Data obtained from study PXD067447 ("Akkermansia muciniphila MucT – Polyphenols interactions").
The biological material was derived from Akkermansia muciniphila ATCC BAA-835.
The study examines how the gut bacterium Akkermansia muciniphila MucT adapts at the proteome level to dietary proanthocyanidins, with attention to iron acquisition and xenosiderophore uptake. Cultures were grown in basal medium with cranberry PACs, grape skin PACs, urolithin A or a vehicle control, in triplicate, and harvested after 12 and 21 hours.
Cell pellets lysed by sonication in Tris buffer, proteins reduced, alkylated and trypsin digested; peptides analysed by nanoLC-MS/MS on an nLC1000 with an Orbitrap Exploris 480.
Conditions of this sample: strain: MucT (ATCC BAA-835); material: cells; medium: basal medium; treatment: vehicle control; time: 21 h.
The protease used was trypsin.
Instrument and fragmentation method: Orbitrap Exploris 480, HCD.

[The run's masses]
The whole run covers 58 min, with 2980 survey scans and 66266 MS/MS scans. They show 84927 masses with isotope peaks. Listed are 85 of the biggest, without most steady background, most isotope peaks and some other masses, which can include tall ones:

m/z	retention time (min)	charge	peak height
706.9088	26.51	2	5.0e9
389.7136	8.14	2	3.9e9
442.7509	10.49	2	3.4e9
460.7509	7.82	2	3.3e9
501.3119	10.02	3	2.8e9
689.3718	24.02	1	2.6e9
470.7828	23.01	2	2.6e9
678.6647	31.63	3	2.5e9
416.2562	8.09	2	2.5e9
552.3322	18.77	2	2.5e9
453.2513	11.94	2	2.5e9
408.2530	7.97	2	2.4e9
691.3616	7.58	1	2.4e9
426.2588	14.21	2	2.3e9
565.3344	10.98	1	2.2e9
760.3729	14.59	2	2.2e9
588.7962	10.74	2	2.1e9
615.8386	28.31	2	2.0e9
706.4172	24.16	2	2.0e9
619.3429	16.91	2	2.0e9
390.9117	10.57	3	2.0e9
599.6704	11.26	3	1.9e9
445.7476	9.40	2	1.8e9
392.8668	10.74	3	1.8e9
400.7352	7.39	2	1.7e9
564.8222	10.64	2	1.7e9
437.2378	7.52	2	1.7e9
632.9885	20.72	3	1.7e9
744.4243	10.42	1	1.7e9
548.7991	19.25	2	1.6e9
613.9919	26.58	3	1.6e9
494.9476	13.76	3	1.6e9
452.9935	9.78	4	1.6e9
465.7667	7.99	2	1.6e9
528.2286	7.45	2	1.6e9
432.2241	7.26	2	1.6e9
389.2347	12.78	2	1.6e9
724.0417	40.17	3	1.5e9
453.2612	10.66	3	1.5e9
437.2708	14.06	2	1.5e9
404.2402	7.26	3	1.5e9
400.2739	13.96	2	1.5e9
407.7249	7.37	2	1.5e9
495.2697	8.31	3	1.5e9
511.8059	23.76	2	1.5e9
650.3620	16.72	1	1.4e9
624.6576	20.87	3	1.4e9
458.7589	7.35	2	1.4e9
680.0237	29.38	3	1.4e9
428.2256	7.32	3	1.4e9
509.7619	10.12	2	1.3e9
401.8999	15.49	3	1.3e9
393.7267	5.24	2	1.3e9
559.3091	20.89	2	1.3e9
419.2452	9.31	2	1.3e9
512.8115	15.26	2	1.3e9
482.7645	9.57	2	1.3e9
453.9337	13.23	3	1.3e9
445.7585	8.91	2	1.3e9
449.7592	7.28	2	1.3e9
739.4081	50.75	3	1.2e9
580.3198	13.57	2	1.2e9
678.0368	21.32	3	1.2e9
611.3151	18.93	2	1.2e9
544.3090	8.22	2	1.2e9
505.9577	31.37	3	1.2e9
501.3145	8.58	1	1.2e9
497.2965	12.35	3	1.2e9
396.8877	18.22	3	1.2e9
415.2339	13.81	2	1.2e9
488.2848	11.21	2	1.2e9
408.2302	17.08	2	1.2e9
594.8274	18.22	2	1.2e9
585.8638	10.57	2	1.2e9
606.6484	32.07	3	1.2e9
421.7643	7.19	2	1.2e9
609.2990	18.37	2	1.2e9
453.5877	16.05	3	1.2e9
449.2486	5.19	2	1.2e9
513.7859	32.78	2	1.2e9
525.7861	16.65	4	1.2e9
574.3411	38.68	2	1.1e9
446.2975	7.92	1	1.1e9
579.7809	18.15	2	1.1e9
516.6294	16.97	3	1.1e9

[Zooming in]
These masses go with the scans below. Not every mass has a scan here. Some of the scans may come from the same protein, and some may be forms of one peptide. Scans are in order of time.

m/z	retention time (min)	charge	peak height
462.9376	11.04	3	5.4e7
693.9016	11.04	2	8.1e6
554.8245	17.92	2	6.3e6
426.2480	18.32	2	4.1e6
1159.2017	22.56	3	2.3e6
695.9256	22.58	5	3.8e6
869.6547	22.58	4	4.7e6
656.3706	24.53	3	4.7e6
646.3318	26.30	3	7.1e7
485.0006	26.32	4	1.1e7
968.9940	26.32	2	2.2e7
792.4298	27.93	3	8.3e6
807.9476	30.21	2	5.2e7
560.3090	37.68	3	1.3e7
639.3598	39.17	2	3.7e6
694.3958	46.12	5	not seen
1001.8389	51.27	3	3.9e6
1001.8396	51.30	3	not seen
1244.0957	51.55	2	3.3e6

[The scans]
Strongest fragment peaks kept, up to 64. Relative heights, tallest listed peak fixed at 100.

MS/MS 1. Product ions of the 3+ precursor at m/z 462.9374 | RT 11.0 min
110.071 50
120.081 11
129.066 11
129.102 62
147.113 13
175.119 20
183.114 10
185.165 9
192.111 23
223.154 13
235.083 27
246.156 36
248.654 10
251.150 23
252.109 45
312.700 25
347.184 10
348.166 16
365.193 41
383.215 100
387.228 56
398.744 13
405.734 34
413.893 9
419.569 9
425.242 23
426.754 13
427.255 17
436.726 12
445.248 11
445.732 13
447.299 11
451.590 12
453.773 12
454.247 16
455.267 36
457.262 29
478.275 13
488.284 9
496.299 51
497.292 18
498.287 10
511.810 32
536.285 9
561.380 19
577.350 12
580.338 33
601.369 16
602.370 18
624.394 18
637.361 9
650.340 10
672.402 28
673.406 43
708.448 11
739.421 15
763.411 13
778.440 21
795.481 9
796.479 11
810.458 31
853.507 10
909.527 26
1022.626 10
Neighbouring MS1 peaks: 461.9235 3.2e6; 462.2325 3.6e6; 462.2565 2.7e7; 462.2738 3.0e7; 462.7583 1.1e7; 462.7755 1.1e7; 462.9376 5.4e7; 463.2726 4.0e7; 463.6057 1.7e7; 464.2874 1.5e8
Suggested sequence: LNHLVADKIHAR
Chance of being right: 99%
Peaks accounted for: 110.071 is imm. H, 175.119 is y1, 192.111 is y3²⁺, 223.154 is internal HL-CO, 246.156 is y2, 248.654 is y4²⁺, 251.150 is internal HL, 252.109 is internal NH, 312.700 is y5²⁺, 347.184 is b3-H2O, 348.166 is b3-NH3, 365.193 is b3, 383.215 is y3, 387.228 is y10³⁺, 405.734 is y7²⁺, 425.242 is y11³⁺, 455.267 is y8²⁺, 457.262 is p-NH3³⁺, 478.275 is b4, 496.299 is y4, 511.810 is y9²⁺, 577.350 is b5, 580.338 is y10²⁺, 624.394 is y5, 637.361 is y11²⁺, 739.421 is y6, 763.411 is b7, 810.458 is y7, 909.527 is y8

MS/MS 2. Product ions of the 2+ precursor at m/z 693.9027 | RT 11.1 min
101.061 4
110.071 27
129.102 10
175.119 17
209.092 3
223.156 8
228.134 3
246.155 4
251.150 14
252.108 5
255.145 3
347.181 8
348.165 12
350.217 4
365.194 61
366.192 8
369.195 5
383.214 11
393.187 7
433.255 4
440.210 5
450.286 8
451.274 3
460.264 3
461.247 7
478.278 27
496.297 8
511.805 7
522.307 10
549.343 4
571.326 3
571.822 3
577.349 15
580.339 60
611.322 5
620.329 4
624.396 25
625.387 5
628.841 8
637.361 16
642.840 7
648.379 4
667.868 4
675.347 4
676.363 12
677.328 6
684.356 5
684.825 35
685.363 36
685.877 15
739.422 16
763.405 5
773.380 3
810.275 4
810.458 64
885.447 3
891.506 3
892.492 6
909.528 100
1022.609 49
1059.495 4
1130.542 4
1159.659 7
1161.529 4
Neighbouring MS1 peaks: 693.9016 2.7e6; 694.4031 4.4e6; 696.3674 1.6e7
Same neutral mass as scan 1, in a different charge state and at about the same time. Recurring here: that scan's y4, y5, y6, y7, y8, y9²⁺, y10²⁺ and y11²⁺.
Suggested sequence: LNHLVADKIHAR
Chance of being right: 99%
Peaks accounted for: 110.071 is imm. H, 175.119 is y1, 223.156 is internal HL-CO, 228.134 is b2, 246.155 is y2, 251.150 is internal HL, 252.108 is internal NH, 347.181 is b3-H2O, 348.165 is b3-NH3, 350.217 is internal HLV, 365.194 is b3, 366.192 is y3-NH3, 383.214 is y3, 450.286 is a4, 460.264 is b4-H2O, 461.247 is b4-NH3, 478.278 is b4, 496.297 is y4, 511.805 is y9²⁺, 571.326 is b10²⁺, 571.822 is y10-NH3²⁺, 577.349 is b5, 580.339 is y10²⁺, 624.396 is y5, 628.841 is y11-NH3²⁺, 637.361 is y11²⁺, 648.379 is b6, 739.422 is y6, 763.405 is b7, 810.458 is y7, 891.506 is b8, 892.492 is y8-NH3, 909.528 is y8, 1022.609 is y9, 1159.659 is y10

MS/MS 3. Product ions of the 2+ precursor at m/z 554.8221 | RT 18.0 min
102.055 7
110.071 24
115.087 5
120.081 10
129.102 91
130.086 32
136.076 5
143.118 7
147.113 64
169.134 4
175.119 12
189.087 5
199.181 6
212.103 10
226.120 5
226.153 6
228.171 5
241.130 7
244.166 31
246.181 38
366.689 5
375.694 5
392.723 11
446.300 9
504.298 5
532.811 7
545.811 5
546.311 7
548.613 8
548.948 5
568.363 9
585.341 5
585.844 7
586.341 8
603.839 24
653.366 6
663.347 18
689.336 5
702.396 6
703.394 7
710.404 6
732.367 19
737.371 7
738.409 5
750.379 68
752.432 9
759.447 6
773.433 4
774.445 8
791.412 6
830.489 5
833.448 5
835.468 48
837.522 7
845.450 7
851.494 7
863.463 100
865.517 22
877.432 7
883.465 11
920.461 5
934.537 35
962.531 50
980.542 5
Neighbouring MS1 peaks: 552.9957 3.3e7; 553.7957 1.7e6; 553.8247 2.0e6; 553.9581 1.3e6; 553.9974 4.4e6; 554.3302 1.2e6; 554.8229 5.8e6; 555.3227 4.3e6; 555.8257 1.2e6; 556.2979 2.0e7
Suggested sequence: TRIYESIVK
Chance of being right: 99%
Peaks accounted for: 102.055 is imm. E, 129.102 is y1-H2O, 130.086 is y1-NH3, 136.076 is imm. Y, 147.113 is y1, 228.171 is y2-H2O, 241.130 is b2-NH3, 246.181 is y2, 366.689 is b6-H2O²⁺, 375.694 is b6²⁺, 446.300 is y4, 504.298 is y8²⁺, 545.811 is p-H2O²⁺, 546.311 is p-NH3²⁺, 663.347 is b5, 732.367 is b6-H2O, 738.409 is y6, 750.379 is b6, 835.468 is a7, 845.450 is b7-H2O, 851.494 is y7, 863.463 is b7, 934.537 is a8, 962.531 is b8

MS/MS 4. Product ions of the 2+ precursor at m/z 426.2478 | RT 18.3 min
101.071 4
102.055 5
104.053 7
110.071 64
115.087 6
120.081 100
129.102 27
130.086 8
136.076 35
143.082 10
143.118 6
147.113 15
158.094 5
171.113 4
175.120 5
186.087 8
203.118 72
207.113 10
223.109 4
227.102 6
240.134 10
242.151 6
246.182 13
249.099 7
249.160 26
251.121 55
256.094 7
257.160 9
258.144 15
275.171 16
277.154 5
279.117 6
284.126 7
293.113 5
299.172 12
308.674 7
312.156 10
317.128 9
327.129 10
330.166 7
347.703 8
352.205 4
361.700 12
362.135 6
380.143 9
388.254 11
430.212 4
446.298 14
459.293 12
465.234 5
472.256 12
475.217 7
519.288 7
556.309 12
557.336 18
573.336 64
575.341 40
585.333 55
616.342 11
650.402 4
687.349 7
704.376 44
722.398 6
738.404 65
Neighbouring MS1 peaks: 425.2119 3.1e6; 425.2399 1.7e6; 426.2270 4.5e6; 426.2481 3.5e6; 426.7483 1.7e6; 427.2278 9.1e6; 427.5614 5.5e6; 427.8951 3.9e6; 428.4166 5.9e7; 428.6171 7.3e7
Against scan 3, the neutral mass is about 257.15 Da lighter. Recurring here: scan 3's y1, y2, y4 and y6.
Suggested sequence: IYESIVK
Chance of being right: 98%
Peaks accounted for: 102.055 is imm. E, 129.102 is y1-H2O, 130.086 is y1-NH3, 136.076 is imm. Y, 147.113 is y1, 246.182 is y2, 249.160 is a2, 277.154 is b2, 312.156 is internal ESI-H2O, 330.166 is internal ESI, 362.135 is internal YES-H2O, 380.143 is internal YES, 446.298 is y4, 475.217 is b4-H2O, 575.341 is y5, 738.404 is y6
Likely co-fragmented peptide: FMNALQK, charge 2, m/z 426.23; its peaks: 275.171 is y2, 279.117 is b2, 388.254 is y3, 459.293 is y4, 573.336 is y5, 704.376 is y6

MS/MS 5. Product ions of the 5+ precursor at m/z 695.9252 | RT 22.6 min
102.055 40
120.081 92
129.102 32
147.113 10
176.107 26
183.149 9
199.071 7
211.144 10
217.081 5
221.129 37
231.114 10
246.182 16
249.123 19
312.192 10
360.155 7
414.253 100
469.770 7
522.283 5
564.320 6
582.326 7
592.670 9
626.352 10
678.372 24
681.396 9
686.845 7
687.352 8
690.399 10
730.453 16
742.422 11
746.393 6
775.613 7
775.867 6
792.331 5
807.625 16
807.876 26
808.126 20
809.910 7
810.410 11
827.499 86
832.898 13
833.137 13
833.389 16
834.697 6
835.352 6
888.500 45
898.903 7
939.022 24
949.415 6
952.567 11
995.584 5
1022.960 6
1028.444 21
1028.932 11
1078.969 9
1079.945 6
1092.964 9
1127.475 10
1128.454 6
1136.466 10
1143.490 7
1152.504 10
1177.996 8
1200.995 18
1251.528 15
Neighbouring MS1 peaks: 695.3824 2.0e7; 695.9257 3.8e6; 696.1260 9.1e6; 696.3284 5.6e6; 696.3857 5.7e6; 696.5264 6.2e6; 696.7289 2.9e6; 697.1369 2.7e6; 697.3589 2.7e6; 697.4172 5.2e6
Suggested sequence: FTELDDEREHRLDQMESGDESEPGGLKEVK
Chance of being right: 90%
Peaks accounted for: 102.055 is imm. E, 120.081 is imm. F, 129.102 is y1-H2O, 147.113 is y1, 199.071 is internal ES-H2O, 217.081 is internal ES, 221.129 is a2, 231.114 is b2-H2O, 246.182 is y2, 249.123 is b2, 360.155 is b3-H2O, 414.253 is y8²⁺, 469.770 is y9-H2O²⁺, 582.326 is internal PGGLKE, 730.453 is y7, 827.499 is y8, 1022.960 is b16²⁺, 1143.490 is b19-H2O²⁺, 1152.504 is b19²⁺, 1251.528 is b21-H2O²⁺

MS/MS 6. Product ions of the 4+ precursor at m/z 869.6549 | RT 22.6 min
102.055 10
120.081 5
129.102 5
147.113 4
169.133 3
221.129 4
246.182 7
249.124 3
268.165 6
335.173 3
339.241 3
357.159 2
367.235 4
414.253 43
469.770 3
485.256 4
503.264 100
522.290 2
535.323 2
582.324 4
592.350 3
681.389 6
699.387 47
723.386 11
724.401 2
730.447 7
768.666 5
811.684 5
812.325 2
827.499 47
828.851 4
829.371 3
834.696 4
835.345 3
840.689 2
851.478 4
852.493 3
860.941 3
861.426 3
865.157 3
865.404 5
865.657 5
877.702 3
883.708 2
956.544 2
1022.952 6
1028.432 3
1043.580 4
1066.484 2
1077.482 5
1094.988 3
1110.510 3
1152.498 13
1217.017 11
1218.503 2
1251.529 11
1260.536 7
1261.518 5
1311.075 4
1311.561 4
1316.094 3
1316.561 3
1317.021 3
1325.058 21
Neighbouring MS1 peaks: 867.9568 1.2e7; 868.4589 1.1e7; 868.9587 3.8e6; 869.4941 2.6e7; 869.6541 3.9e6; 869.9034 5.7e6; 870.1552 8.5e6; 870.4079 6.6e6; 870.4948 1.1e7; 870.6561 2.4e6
Same neutral mass as scan 5, at another charge and at about the same time. Recurring here: that scan's b2, b16²⁺, b19²⁺, y1, y2, y7, y8 and y8²⁺.
Suggested sequence: FTELDDEREHRLDQMESGDESEPGGLKEVK
Chance of being right: 90%
Peaks accounted for: 102.055 is imm. E, 120.081 is imm. F, 129.102 is y1-H2O, 147.113 is y1, 221.129 is a2, 246.182 is y2, 249.124 is b2, 414.253 is y8²⁺, 469.770 is y9-H2O²⁺, 522.290 is y10²⁺, 582.324 is internal PGGLKE, 730.447 is y7, 768.666 is b19³⁺, 811.684 is b20³⁺, 827.499 is y8, 840.689 is b21³⁺, 865.157 is p-H2O⁴⁺, 865.404 is p-NH3⁴⁺, 865.657 is p-NH3⁴⁺ 13C, 883.708 is b22³⁺, 956.544 is y9, 1022.952 is b16²⁺, 1043.580 is y10, 1066.484 is b17²⁺, 1077.482 is b28³⁺, 1094.988 is b18²⁺, 1110.510 is b29³⁺, 1152.498 is b19²⁺, 1217.017 is b20²⁺, 1251.529 is b21-H2O²⁺, 1260.536 is b21²⁺, 1325.058 is b22²⁺

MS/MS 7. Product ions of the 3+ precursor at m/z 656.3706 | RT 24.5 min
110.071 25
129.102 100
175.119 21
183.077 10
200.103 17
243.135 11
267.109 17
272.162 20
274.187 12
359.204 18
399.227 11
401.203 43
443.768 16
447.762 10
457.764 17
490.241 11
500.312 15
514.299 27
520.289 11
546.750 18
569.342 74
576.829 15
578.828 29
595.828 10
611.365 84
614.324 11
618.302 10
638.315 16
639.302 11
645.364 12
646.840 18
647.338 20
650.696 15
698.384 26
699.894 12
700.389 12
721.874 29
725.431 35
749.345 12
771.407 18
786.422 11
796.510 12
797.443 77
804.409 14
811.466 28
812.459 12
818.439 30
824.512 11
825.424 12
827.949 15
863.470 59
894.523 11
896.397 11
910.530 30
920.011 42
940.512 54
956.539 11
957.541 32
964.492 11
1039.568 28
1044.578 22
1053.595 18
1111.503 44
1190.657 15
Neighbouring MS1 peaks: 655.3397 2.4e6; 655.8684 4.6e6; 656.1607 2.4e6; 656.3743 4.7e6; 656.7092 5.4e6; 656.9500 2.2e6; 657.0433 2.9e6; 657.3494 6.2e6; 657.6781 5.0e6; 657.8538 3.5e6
Suggested sequence: KLALVHDHIEIEPSPIR
Chance of being right: 90%
Peaks accounted for: 110.071 is imm. H, 175.119 is y1, 457.764 is b8²⁺, 569.342 is y5, 578.828 is b10²⁺, 595.828 is y10²⁺, 650.696 is p-NH3³⁺, 698.384 is y6, 699.894 is b12²⁺, 721.874 is y12²⁺, 771.407 is y13²⁺, 811.466 is y7, 827.949 is y14²⁺, 863.470 is y15²⁺, 920.011 is y16²⁺, 940.512 is y8, 1053.595 is y9, 1190.657 is y10
Likely co-fragmented peptide: SAIEIWPKNPR, charge 2, m/z 655.87; its peaks: 272.162 is b3, 401.203 is b4, 611.365 is y5, 797.443 is y6, 910.530 is y7, 1039.568 is y8

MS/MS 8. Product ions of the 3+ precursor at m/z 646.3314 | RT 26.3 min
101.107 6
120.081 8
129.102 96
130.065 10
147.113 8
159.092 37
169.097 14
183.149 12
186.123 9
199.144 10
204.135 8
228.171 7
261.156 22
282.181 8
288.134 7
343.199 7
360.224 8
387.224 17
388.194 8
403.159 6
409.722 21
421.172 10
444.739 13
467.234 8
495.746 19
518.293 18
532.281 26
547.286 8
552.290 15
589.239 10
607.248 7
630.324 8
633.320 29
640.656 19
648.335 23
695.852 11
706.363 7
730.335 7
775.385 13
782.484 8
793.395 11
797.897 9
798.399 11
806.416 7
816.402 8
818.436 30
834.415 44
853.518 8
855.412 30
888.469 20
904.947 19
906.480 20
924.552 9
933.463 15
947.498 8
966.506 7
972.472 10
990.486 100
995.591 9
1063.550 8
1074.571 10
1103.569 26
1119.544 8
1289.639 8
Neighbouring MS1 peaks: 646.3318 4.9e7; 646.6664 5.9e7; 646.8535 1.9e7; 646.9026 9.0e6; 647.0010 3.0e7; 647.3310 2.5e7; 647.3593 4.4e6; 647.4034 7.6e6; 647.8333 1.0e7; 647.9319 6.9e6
Suggested sequence: KVDGFTWIGDGKDGTVGGK
Chance of being right: 99%
Peaks accounted for: 101.107 is a1, 120.081 is imm. F, 129.102 is y1-H2O, 147.113 is y1, 159.092 is imm. W, 186.123 is y2-H2O, 204.135 is y2, 228.171 is b2, 261.156 is y3, 288.134 is internal TW, 343.199 is b3, 360.224 is y4, 409.722 is y9²⁺, 421.172 is internal DGFT, 467.234 is y10²⁺, 495.746 is y11²⁺, 518.293 is y6, 547.286 is b5, 552.290 is y12²⁺, 630.324 is b6-H2O, 633.320 is y7, 640.656 is p-NH3³⁺, 648.335 is b6, 695.852 is y14²⁺, 797.897 is y16²⁺, 798.399 is y16²⁺ 13C, 806.416 is a7, 816.402 is b7-H2O, 818.436 is y9, 834.415 is b7, 855.412 is y17²⁺, 904.947 is y18²⁺, 933.463 is y10, 947.498 is b8, 972.472 is y11-H2O, 990.486 is y11, 1103.569 is y12, 1119.544 is b10, 1289.639 is y13
Likely co-fragmented peptide: HGQAVAAASLPALS, charge 2, m/z 646.85; its peaks: 387.224 is y4, 706.363 is b8, 793.395 is b9, 906.480 is b10, 1074.571 is b12

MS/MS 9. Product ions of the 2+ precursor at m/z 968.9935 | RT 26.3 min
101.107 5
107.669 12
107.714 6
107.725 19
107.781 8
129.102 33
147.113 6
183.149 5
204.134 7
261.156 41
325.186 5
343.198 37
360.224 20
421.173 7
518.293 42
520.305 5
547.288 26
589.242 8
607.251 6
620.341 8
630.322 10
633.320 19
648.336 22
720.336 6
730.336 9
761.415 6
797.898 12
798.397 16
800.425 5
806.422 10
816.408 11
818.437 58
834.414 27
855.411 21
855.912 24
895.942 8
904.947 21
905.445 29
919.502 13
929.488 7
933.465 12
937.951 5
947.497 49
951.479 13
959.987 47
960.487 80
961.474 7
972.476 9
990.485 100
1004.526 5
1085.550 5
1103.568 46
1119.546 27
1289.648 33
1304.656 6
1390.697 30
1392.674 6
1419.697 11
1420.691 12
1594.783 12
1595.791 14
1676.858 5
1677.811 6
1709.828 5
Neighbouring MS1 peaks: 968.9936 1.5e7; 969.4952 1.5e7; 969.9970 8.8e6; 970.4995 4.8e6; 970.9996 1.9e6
Same neutral mass as scan 8, in a different charge state and at about the same time. Recurring here: that scan's y9, y10, y11, y12, y13, y16²⁺, y17²⁺ and y18²⁺.
Suggested sequence: KVDGFTWIGDGKDGTVGGK
Chance of being right: 99%
Peaks accounted for: 101.107 is a1, 129.102 is y1-H2O, 147.113 is y1, 204.134 is y2, 261.156 is y3, 325.186 is b3-H2O, 343.198 is b3, 360.224 is y4, 421.173 is internal DGFT, 518.293 is y6, 547.288 is b5, 620.341 is a6, 630.322 is b6-H2O, 633.320 is y7, 648.336 is b6, 761.415 is y8, 797.898 is y16²⁺, 798.397 is y16²⁺ 13C, 800.425 is y9-H2O, 806.422 is a7, 816.408 is b7-H2O, 818.437 is y9, 834.414 is b7, 855.411 is y17²⁺, 855.912 is y17²⁺ 13C, 895.942 is b18²⁺, 904.947 is y18²⁺, 905.445 is y18²⁺ 13C, 919.502 is a8, 929.488 is b8-H2O, 933.465 is y10, 947.497 is b8, 959.987 is p-H2O²⁺, 960.487 is p-NH3²⁺, 972.476 is y11-H2O, 990.485 is y11, 1004.526 is b9, 1085.550 is y12-H2O, 1103.568 is y12, 1119.546 is b10, 1289.648 is y13, 1304.656 is b12, 1390.697 is y14, 1419.697 is b13, 1420.691 is b13 13C, 1594.783 is y16, 1595.791 is y16 13C, 1709.828 is y17

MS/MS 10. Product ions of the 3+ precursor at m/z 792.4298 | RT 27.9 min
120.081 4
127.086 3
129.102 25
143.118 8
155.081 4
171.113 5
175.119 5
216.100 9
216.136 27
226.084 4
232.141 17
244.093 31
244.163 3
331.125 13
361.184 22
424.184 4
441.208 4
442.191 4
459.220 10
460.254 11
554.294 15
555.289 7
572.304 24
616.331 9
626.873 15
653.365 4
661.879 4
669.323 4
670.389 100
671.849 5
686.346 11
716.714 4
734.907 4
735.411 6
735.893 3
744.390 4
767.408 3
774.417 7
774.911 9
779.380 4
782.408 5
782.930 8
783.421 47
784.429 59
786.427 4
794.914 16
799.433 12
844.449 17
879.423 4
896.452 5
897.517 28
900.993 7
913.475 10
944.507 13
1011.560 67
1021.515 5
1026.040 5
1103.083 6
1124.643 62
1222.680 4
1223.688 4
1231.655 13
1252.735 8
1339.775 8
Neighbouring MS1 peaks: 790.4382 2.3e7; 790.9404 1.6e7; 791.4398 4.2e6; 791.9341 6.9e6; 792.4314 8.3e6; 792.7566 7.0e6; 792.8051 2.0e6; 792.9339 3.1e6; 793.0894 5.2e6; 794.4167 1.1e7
Suggested sequence: AVGPYSLVTQQPLGGKAQYGGQR
Chance of being right: 90%
Peaks accounted for: 143.118 is a2, 171.113 is b2, 175.119 is y1, 616.331 is y12²⁺, 671.849 is y13-NH3²⁺, 716.714 is y20³⁺, 744.390 is y14²⁺, 779.380 is y7, 794.914 is y15²⁺, 844.449 is y16²⁺, 900.993 is y17²⁺, 944.507 is y18²⁺, 1021.515 is y10, 1026.040 is y19²⁺, 1103.083 is y21²⁺, 1231.655 is y12

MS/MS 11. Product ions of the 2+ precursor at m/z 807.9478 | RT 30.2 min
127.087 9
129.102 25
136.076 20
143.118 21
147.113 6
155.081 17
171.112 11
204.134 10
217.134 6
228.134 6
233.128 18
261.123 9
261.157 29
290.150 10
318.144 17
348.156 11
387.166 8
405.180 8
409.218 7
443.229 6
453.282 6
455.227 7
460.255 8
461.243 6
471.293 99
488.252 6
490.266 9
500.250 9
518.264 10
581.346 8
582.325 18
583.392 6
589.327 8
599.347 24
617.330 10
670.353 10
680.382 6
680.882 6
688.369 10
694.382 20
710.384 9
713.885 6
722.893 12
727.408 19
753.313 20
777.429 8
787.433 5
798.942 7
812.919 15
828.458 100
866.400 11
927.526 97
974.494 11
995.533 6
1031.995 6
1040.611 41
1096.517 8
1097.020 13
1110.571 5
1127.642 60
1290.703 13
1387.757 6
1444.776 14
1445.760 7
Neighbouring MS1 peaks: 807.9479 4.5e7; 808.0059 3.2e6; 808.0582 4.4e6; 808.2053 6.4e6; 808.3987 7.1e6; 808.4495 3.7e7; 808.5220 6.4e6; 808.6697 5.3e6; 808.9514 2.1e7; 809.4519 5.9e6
Suggested sequence: AVGPYSLVTQQPLGGK
Chance of being right: 99%
Peaks accounted for: 127.087 is internal GP-CO, 129.102 is y1-H2O, 136.076 is imm. Y, 143.118 is a2, 147.113 is y1, 155.081 is internal GP, 171.112 is b2, 204.134 is y2, 228.134 is b3, 233.128 is internal PY-CO, 261.123 is internal PY, 261.157 is y3, 318.144 is internal GPY, 348.156 is internal PYS, 405.180 is internal GPYS, 455.227 is internal TQQP, 460.255 is a5, 471.293 is y5, 488.252 is b5, 582.325 is y6-NH3, 599.347 is y6, 670.353 is b7-H2O, 688.369 is b7, 694.382 is y13²⁺, 710.384 is y7-NH3, 713.885 is y14-H2O²⁺, 722.893 is y14²⁺, 727.408 is y7, 787.433 is b8, 798.942 is p-H2O²⁺, 828.458 is y8, 927.526 is y9, 1040.611 is y10, 1127.642 is y11, 1290.703 is y12, 1387.757 is y13, 1444.776 is y14

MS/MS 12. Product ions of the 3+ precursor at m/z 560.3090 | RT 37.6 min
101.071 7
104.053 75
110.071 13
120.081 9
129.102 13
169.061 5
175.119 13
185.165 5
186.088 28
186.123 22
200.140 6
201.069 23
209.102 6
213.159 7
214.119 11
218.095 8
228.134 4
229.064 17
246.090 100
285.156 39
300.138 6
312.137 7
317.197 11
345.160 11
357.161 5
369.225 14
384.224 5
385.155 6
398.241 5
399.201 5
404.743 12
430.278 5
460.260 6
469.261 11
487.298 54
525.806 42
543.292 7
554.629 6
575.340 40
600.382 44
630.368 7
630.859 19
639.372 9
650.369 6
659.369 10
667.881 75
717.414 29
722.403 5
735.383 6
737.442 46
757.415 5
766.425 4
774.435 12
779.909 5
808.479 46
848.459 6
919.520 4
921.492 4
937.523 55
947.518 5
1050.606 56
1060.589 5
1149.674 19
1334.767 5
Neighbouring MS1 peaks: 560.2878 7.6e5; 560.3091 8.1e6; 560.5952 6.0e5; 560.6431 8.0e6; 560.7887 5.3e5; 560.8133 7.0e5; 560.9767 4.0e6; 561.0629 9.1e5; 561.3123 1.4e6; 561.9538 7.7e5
Suggested sequence: MNVGQVLEAHLGIAAR
Chance of being right: 99%
Peaks accounted for: 101.071 is imm. Q, 104.053 is imm. M, 110.071 is imm. H, 175.119 is y1, 185.165 is internal VL-CO, 186.088 is internal GQ, 186.123 is internal NV-CO, 200.140 is internal QV-CO, 209.102 is internal AH, 213.159 is internal VL, 214.119 is internal NV, 218.095 is a2, 228.134 is internal QV, 229.064 is b2-NH3, 246.090 is b2, 285.156 is internal VGQ, 317.197 is y3, 345.160 is b3, 369.225 is y7²⁺, 384.224 is internal VGQV, 385.155 is b4-NH3, 398.241 is internal GQVL, 399.201 is internal NVGQ, 404.743 is y8²⁺, 430.278 is y4, 460.260 is y9-H2O²⁺, 469.261 is y9²⁺, 487.298 is y5, 525.806 is y10²⁺, 554.629 is p-NH3³⁺, 575.340 is y11²⁺, 600.382 is y6, 630.368 is y12-H2O²⁺, 630.859 is y12-NH3²⁺, 639.372 is y12²⁺, 659.369 is y13-NH3²⁺, 667.881 is y13²⁺, 717.414 is y14²⁺, 737.442 is y7, 774.435 is y15²⁺, 808.479 is y8, 937.523 is y9, 1050.606 is y10, 1149.674 is y11

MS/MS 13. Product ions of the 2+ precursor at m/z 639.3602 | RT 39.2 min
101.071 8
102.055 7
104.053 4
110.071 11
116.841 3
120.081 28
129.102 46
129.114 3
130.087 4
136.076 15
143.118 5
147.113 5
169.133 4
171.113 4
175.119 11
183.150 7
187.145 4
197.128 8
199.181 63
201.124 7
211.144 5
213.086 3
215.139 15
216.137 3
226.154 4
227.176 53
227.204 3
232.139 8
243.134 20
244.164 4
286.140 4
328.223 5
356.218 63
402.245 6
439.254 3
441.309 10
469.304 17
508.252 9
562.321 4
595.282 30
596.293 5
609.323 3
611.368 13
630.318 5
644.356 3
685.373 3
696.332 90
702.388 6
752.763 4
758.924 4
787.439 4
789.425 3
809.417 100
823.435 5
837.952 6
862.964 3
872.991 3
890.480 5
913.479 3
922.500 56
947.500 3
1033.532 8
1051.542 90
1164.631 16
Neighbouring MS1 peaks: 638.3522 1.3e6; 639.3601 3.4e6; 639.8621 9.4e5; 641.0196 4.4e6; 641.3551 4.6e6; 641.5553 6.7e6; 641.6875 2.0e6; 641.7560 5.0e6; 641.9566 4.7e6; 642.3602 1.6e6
Suggested sequence: ILEIITSFEGR
Chance of being right: 99%
Peaks accounted for: 102.055 is imm. E, 120.081 is imm. F, 129.114 is imm. R, 175.119 is y1, 187.145 is internal IT-CO, 197.128 is internal IT-H2O, 199.181 is a2, 215.139 is internal IT, 227.176 is b2, 232.139 is y2, 243.134 is internal LE, 328.223 is a3, 356.218 is b3, 441.309 is a4, 469.304 is b4, 508.252 is y4, 595.282 is y5, 696.332 is y6, 809.417 is y7, 922.500 is y8, 1033.532 is y9-H2O, 1051.542 is y9, 1164.631 is y10

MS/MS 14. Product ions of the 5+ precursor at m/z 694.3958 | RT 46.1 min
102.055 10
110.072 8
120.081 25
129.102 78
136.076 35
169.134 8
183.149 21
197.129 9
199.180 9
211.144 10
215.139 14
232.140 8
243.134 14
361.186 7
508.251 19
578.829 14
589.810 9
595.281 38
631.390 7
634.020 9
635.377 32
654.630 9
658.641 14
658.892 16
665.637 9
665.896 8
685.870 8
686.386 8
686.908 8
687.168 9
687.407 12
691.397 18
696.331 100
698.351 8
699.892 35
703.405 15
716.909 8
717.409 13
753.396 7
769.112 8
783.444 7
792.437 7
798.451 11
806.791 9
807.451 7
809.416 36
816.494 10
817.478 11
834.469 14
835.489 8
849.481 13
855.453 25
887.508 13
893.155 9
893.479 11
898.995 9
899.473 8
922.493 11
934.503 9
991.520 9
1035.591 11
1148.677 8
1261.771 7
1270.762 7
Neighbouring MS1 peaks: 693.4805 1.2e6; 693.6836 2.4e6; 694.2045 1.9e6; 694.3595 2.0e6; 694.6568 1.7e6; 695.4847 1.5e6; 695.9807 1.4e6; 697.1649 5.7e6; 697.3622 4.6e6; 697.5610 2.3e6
Against scan 13, the neutral mass is about 2190.24 Da heavier. The peaks in common include scan 13's y2, y4, y5, y6, y7 and y8.
Suggested sequence: KLALVHDHIEIEPSPIRNKILEIITSFEGR
Chance of being right: 90%
Peaks accounted for: 102.055 is imm. E, 110.072 is imm. H, 120.081 is imm. F, 232.140 is y2, 361.186 is y3, 508.251 is y4, 578.829 is b10²⁺, 595.281 is y5, 635.377 is b11²⁺, 696.331 is y6, 699.892 is b12²⁺, 703.405 is y12²⁺, 809.416 is y7, 849.481 is b22³⁺, 922.493 is y8, 1035.591 is y18²⁺

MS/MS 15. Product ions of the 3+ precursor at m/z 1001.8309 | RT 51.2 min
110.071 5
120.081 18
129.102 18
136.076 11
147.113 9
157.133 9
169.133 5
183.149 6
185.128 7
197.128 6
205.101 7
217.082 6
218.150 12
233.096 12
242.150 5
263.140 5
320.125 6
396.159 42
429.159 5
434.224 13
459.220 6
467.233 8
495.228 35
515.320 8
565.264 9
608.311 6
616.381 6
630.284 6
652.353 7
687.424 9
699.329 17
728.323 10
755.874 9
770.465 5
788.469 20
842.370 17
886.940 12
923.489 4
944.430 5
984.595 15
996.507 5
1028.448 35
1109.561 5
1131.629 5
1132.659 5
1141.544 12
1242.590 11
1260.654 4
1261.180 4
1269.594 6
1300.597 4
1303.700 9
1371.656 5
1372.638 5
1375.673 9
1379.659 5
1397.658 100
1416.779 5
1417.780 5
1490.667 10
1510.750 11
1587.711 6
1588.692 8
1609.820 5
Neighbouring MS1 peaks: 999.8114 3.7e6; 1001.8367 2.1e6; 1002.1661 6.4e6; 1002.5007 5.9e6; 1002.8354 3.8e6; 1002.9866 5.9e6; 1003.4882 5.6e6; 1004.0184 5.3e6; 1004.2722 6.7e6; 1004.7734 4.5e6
Suggested sequence: ALGFKVATPVFDGISEETIWNYMSEAK
Chance of being right: 99%
Peaks accounted for: 120.081 is imm. F, 129.102 is y1-H2O, 136.076 is imm. Y, 147.113 is y1, 157.133 is a2, 185.128 is b2, 218.150 is y2, 242.150 is b3, 320.125 is internal FDG, 434.224 is y4, 459.220 is internal PVFD, 565.264 is y5, 616.381 is b6, 652.353 is b13²⁺, 687.424 is b7, 728.323 is y6, 770.465 is b8-H2O, 788.469 is b8, 842.370 is y7, 984.595 is b10, 1028.448 is y8, 1141.544 is y9, 1242.590 is y10, 1303.700 is b13, 1416.779 is b14, 1417.780 is b14 13C, 1587.711 is y13

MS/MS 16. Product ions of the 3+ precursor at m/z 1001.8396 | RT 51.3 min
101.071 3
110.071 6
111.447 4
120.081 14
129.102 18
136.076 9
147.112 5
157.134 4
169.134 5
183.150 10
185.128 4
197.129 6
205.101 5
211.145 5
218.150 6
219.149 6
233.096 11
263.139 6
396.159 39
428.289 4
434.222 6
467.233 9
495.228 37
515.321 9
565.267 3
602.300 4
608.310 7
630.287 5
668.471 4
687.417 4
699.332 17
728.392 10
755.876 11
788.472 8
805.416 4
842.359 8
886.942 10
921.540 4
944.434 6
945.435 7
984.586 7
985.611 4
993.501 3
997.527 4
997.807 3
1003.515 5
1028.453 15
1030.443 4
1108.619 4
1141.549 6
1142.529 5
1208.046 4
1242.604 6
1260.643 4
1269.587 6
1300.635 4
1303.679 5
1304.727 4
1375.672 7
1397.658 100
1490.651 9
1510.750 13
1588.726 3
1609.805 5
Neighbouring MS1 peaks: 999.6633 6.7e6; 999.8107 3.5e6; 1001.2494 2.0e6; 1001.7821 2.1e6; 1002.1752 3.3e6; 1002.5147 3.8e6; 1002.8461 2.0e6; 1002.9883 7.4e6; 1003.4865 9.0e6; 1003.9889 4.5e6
The same precursor as scan 15 and at about the same time. Recurring here: scan 15's y1, y2, y4, y5, y7, y8, y9 and y10.
Suggested sequence: ALGFKVATPVFDGISEETIWNYMSEAK
Chance of being right: 90%
Peaks accounted for: 120.081 is imm. F, 129.102 is y1-H2O, 136.076 is imm. Y, 147.112 is y1, 157.134 is a2, 185.128 is b2, 218.150 is y2, 434.222 is y4, 565.267 is y5, 687.417 is b7, 788.472 is b8, 842.359 is y7, 984.586 is b10, 1028.453 is y8, 1141.549 is y9, 1242.604 is y10, 1303.679 is b13

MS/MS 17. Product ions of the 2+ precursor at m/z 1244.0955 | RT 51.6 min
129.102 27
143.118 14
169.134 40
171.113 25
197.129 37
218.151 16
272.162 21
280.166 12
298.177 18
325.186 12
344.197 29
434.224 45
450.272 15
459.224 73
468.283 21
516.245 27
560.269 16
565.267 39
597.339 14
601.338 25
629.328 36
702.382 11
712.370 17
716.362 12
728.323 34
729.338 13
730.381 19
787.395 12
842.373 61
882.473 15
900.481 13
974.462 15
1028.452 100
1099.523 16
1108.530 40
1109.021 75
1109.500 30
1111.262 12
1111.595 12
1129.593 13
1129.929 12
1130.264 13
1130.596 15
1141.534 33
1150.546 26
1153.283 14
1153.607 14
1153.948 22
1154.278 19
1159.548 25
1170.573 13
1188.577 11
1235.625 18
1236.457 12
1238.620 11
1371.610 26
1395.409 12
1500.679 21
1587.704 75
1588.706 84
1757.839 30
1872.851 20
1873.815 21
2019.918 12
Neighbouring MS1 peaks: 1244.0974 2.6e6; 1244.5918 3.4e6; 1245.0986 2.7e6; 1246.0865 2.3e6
Against scan 15, this peptide measures about 516.29 Da lighter. Shared peaks include that scan's y2, y4, y5, y6, y7, y8, y9 and y13. Shifted by that mass: scan 15's b13 to 787.395 (b8 here), b14 to 900.481 (b9 here).
Suggested sequence: VATPVFDGISEETIWNYMSEAK
Chance of being right: 99%
Peaks accounted for: 129.102 is y1-H2O, 143.118 is a2, 169.134 is internal PV-CO, 171.113 is b2, 197.129 is internal PV, 218.151 is y2, 272.162 is b3, 280.166 is internal TPV-H2O, 298.177 is internal TPV, 344.197 is internal PVF, 434.224 is y4, 450.272 is b5-H2O, 459.224 is internal PVFD, 468.283 is b5, 516.245 is internal PVFDG, 565.267 is y5, 597.339 is b6-H2O, 629.328 is internal PVFDGI, 702.382 is a7, 712.370 is b7-H2O, 728.323 is y6, 730.381 is b7, 787.395 is b8, 842.373 is y7, 882.473 is b9-H2O, 900.481 is b9, 1028.452 is y8, 1099.523 is y19-H2O²⁺, 1108.530 is y19²⁺, 1141.534 is y9, 1150.546 is y20-NH3²⁺, 1371.610 is y11, 1500.679 is y12, 1587.704 is y13, 1588.706 is y13 13C, 1757.839 is y15, 1872.851 is y16, 2019.918 is y17

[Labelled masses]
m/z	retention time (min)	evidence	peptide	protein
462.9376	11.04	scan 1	LNHLVADKIHAR	rpoB
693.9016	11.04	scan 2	LNHLVADKIHAR	rpoB
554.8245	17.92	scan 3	TRIYESIVK	rpoB
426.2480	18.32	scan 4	IYESIVK	rpoB
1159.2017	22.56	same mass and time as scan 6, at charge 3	FTELDDEREHRLDQMESGDESEPGGLKEVK	rpoB
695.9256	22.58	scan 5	FTELDDEREHRLDQMESGDESEPGGLKEVK	rpoB
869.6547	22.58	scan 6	FTELDDEREHRLDQMESGDESEPGGLKEVK	rpoB
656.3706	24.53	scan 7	KLALVHDHIEIEPSPIR	rpoB
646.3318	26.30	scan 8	KVDGFTWIGDGKDGTVGGK	rpoB
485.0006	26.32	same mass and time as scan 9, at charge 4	KVDGFTWIGDGKDGTVGGK	rpoB
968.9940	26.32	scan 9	KVDGFTWIGDGKDGTVGGK	rpoB
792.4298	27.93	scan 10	AVGPYSLVTQQPLGGKAQYGGQR	rpoB
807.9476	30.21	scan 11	AVGPYSLVTQQPLGGK	rpoB
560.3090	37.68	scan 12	MNVGQVLEAHLGIAAR	rpoB
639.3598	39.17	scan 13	ILEIITSFEGR	rpoB
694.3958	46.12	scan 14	KLALVHDHIEIEPSPIRNKILEIITSFEGR	rpoB
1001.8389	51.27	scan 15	ALGFKVATPVFDGISEETIWNYMSEAK	rpoB
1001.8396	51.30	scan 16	ALGFKVATPVFDGISEETIWNYMSEAK	rpoB
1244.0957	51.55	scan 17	VATPVFDGISEETIWNYMSEAK	rpoB

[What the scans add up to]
- Scans 1, 2, 3, 4, 5, 6, 7, 8, 9, 10, 11, 12, 13, 14, 15, 16 and 17: 13 peptides of DNA-directed RNA polymerase subunit beta (rpoB, B2UQY2). These scans cover residues 962-1021, 1077-1138, 1164-1198 and 1231-1239 of its 1312 residues.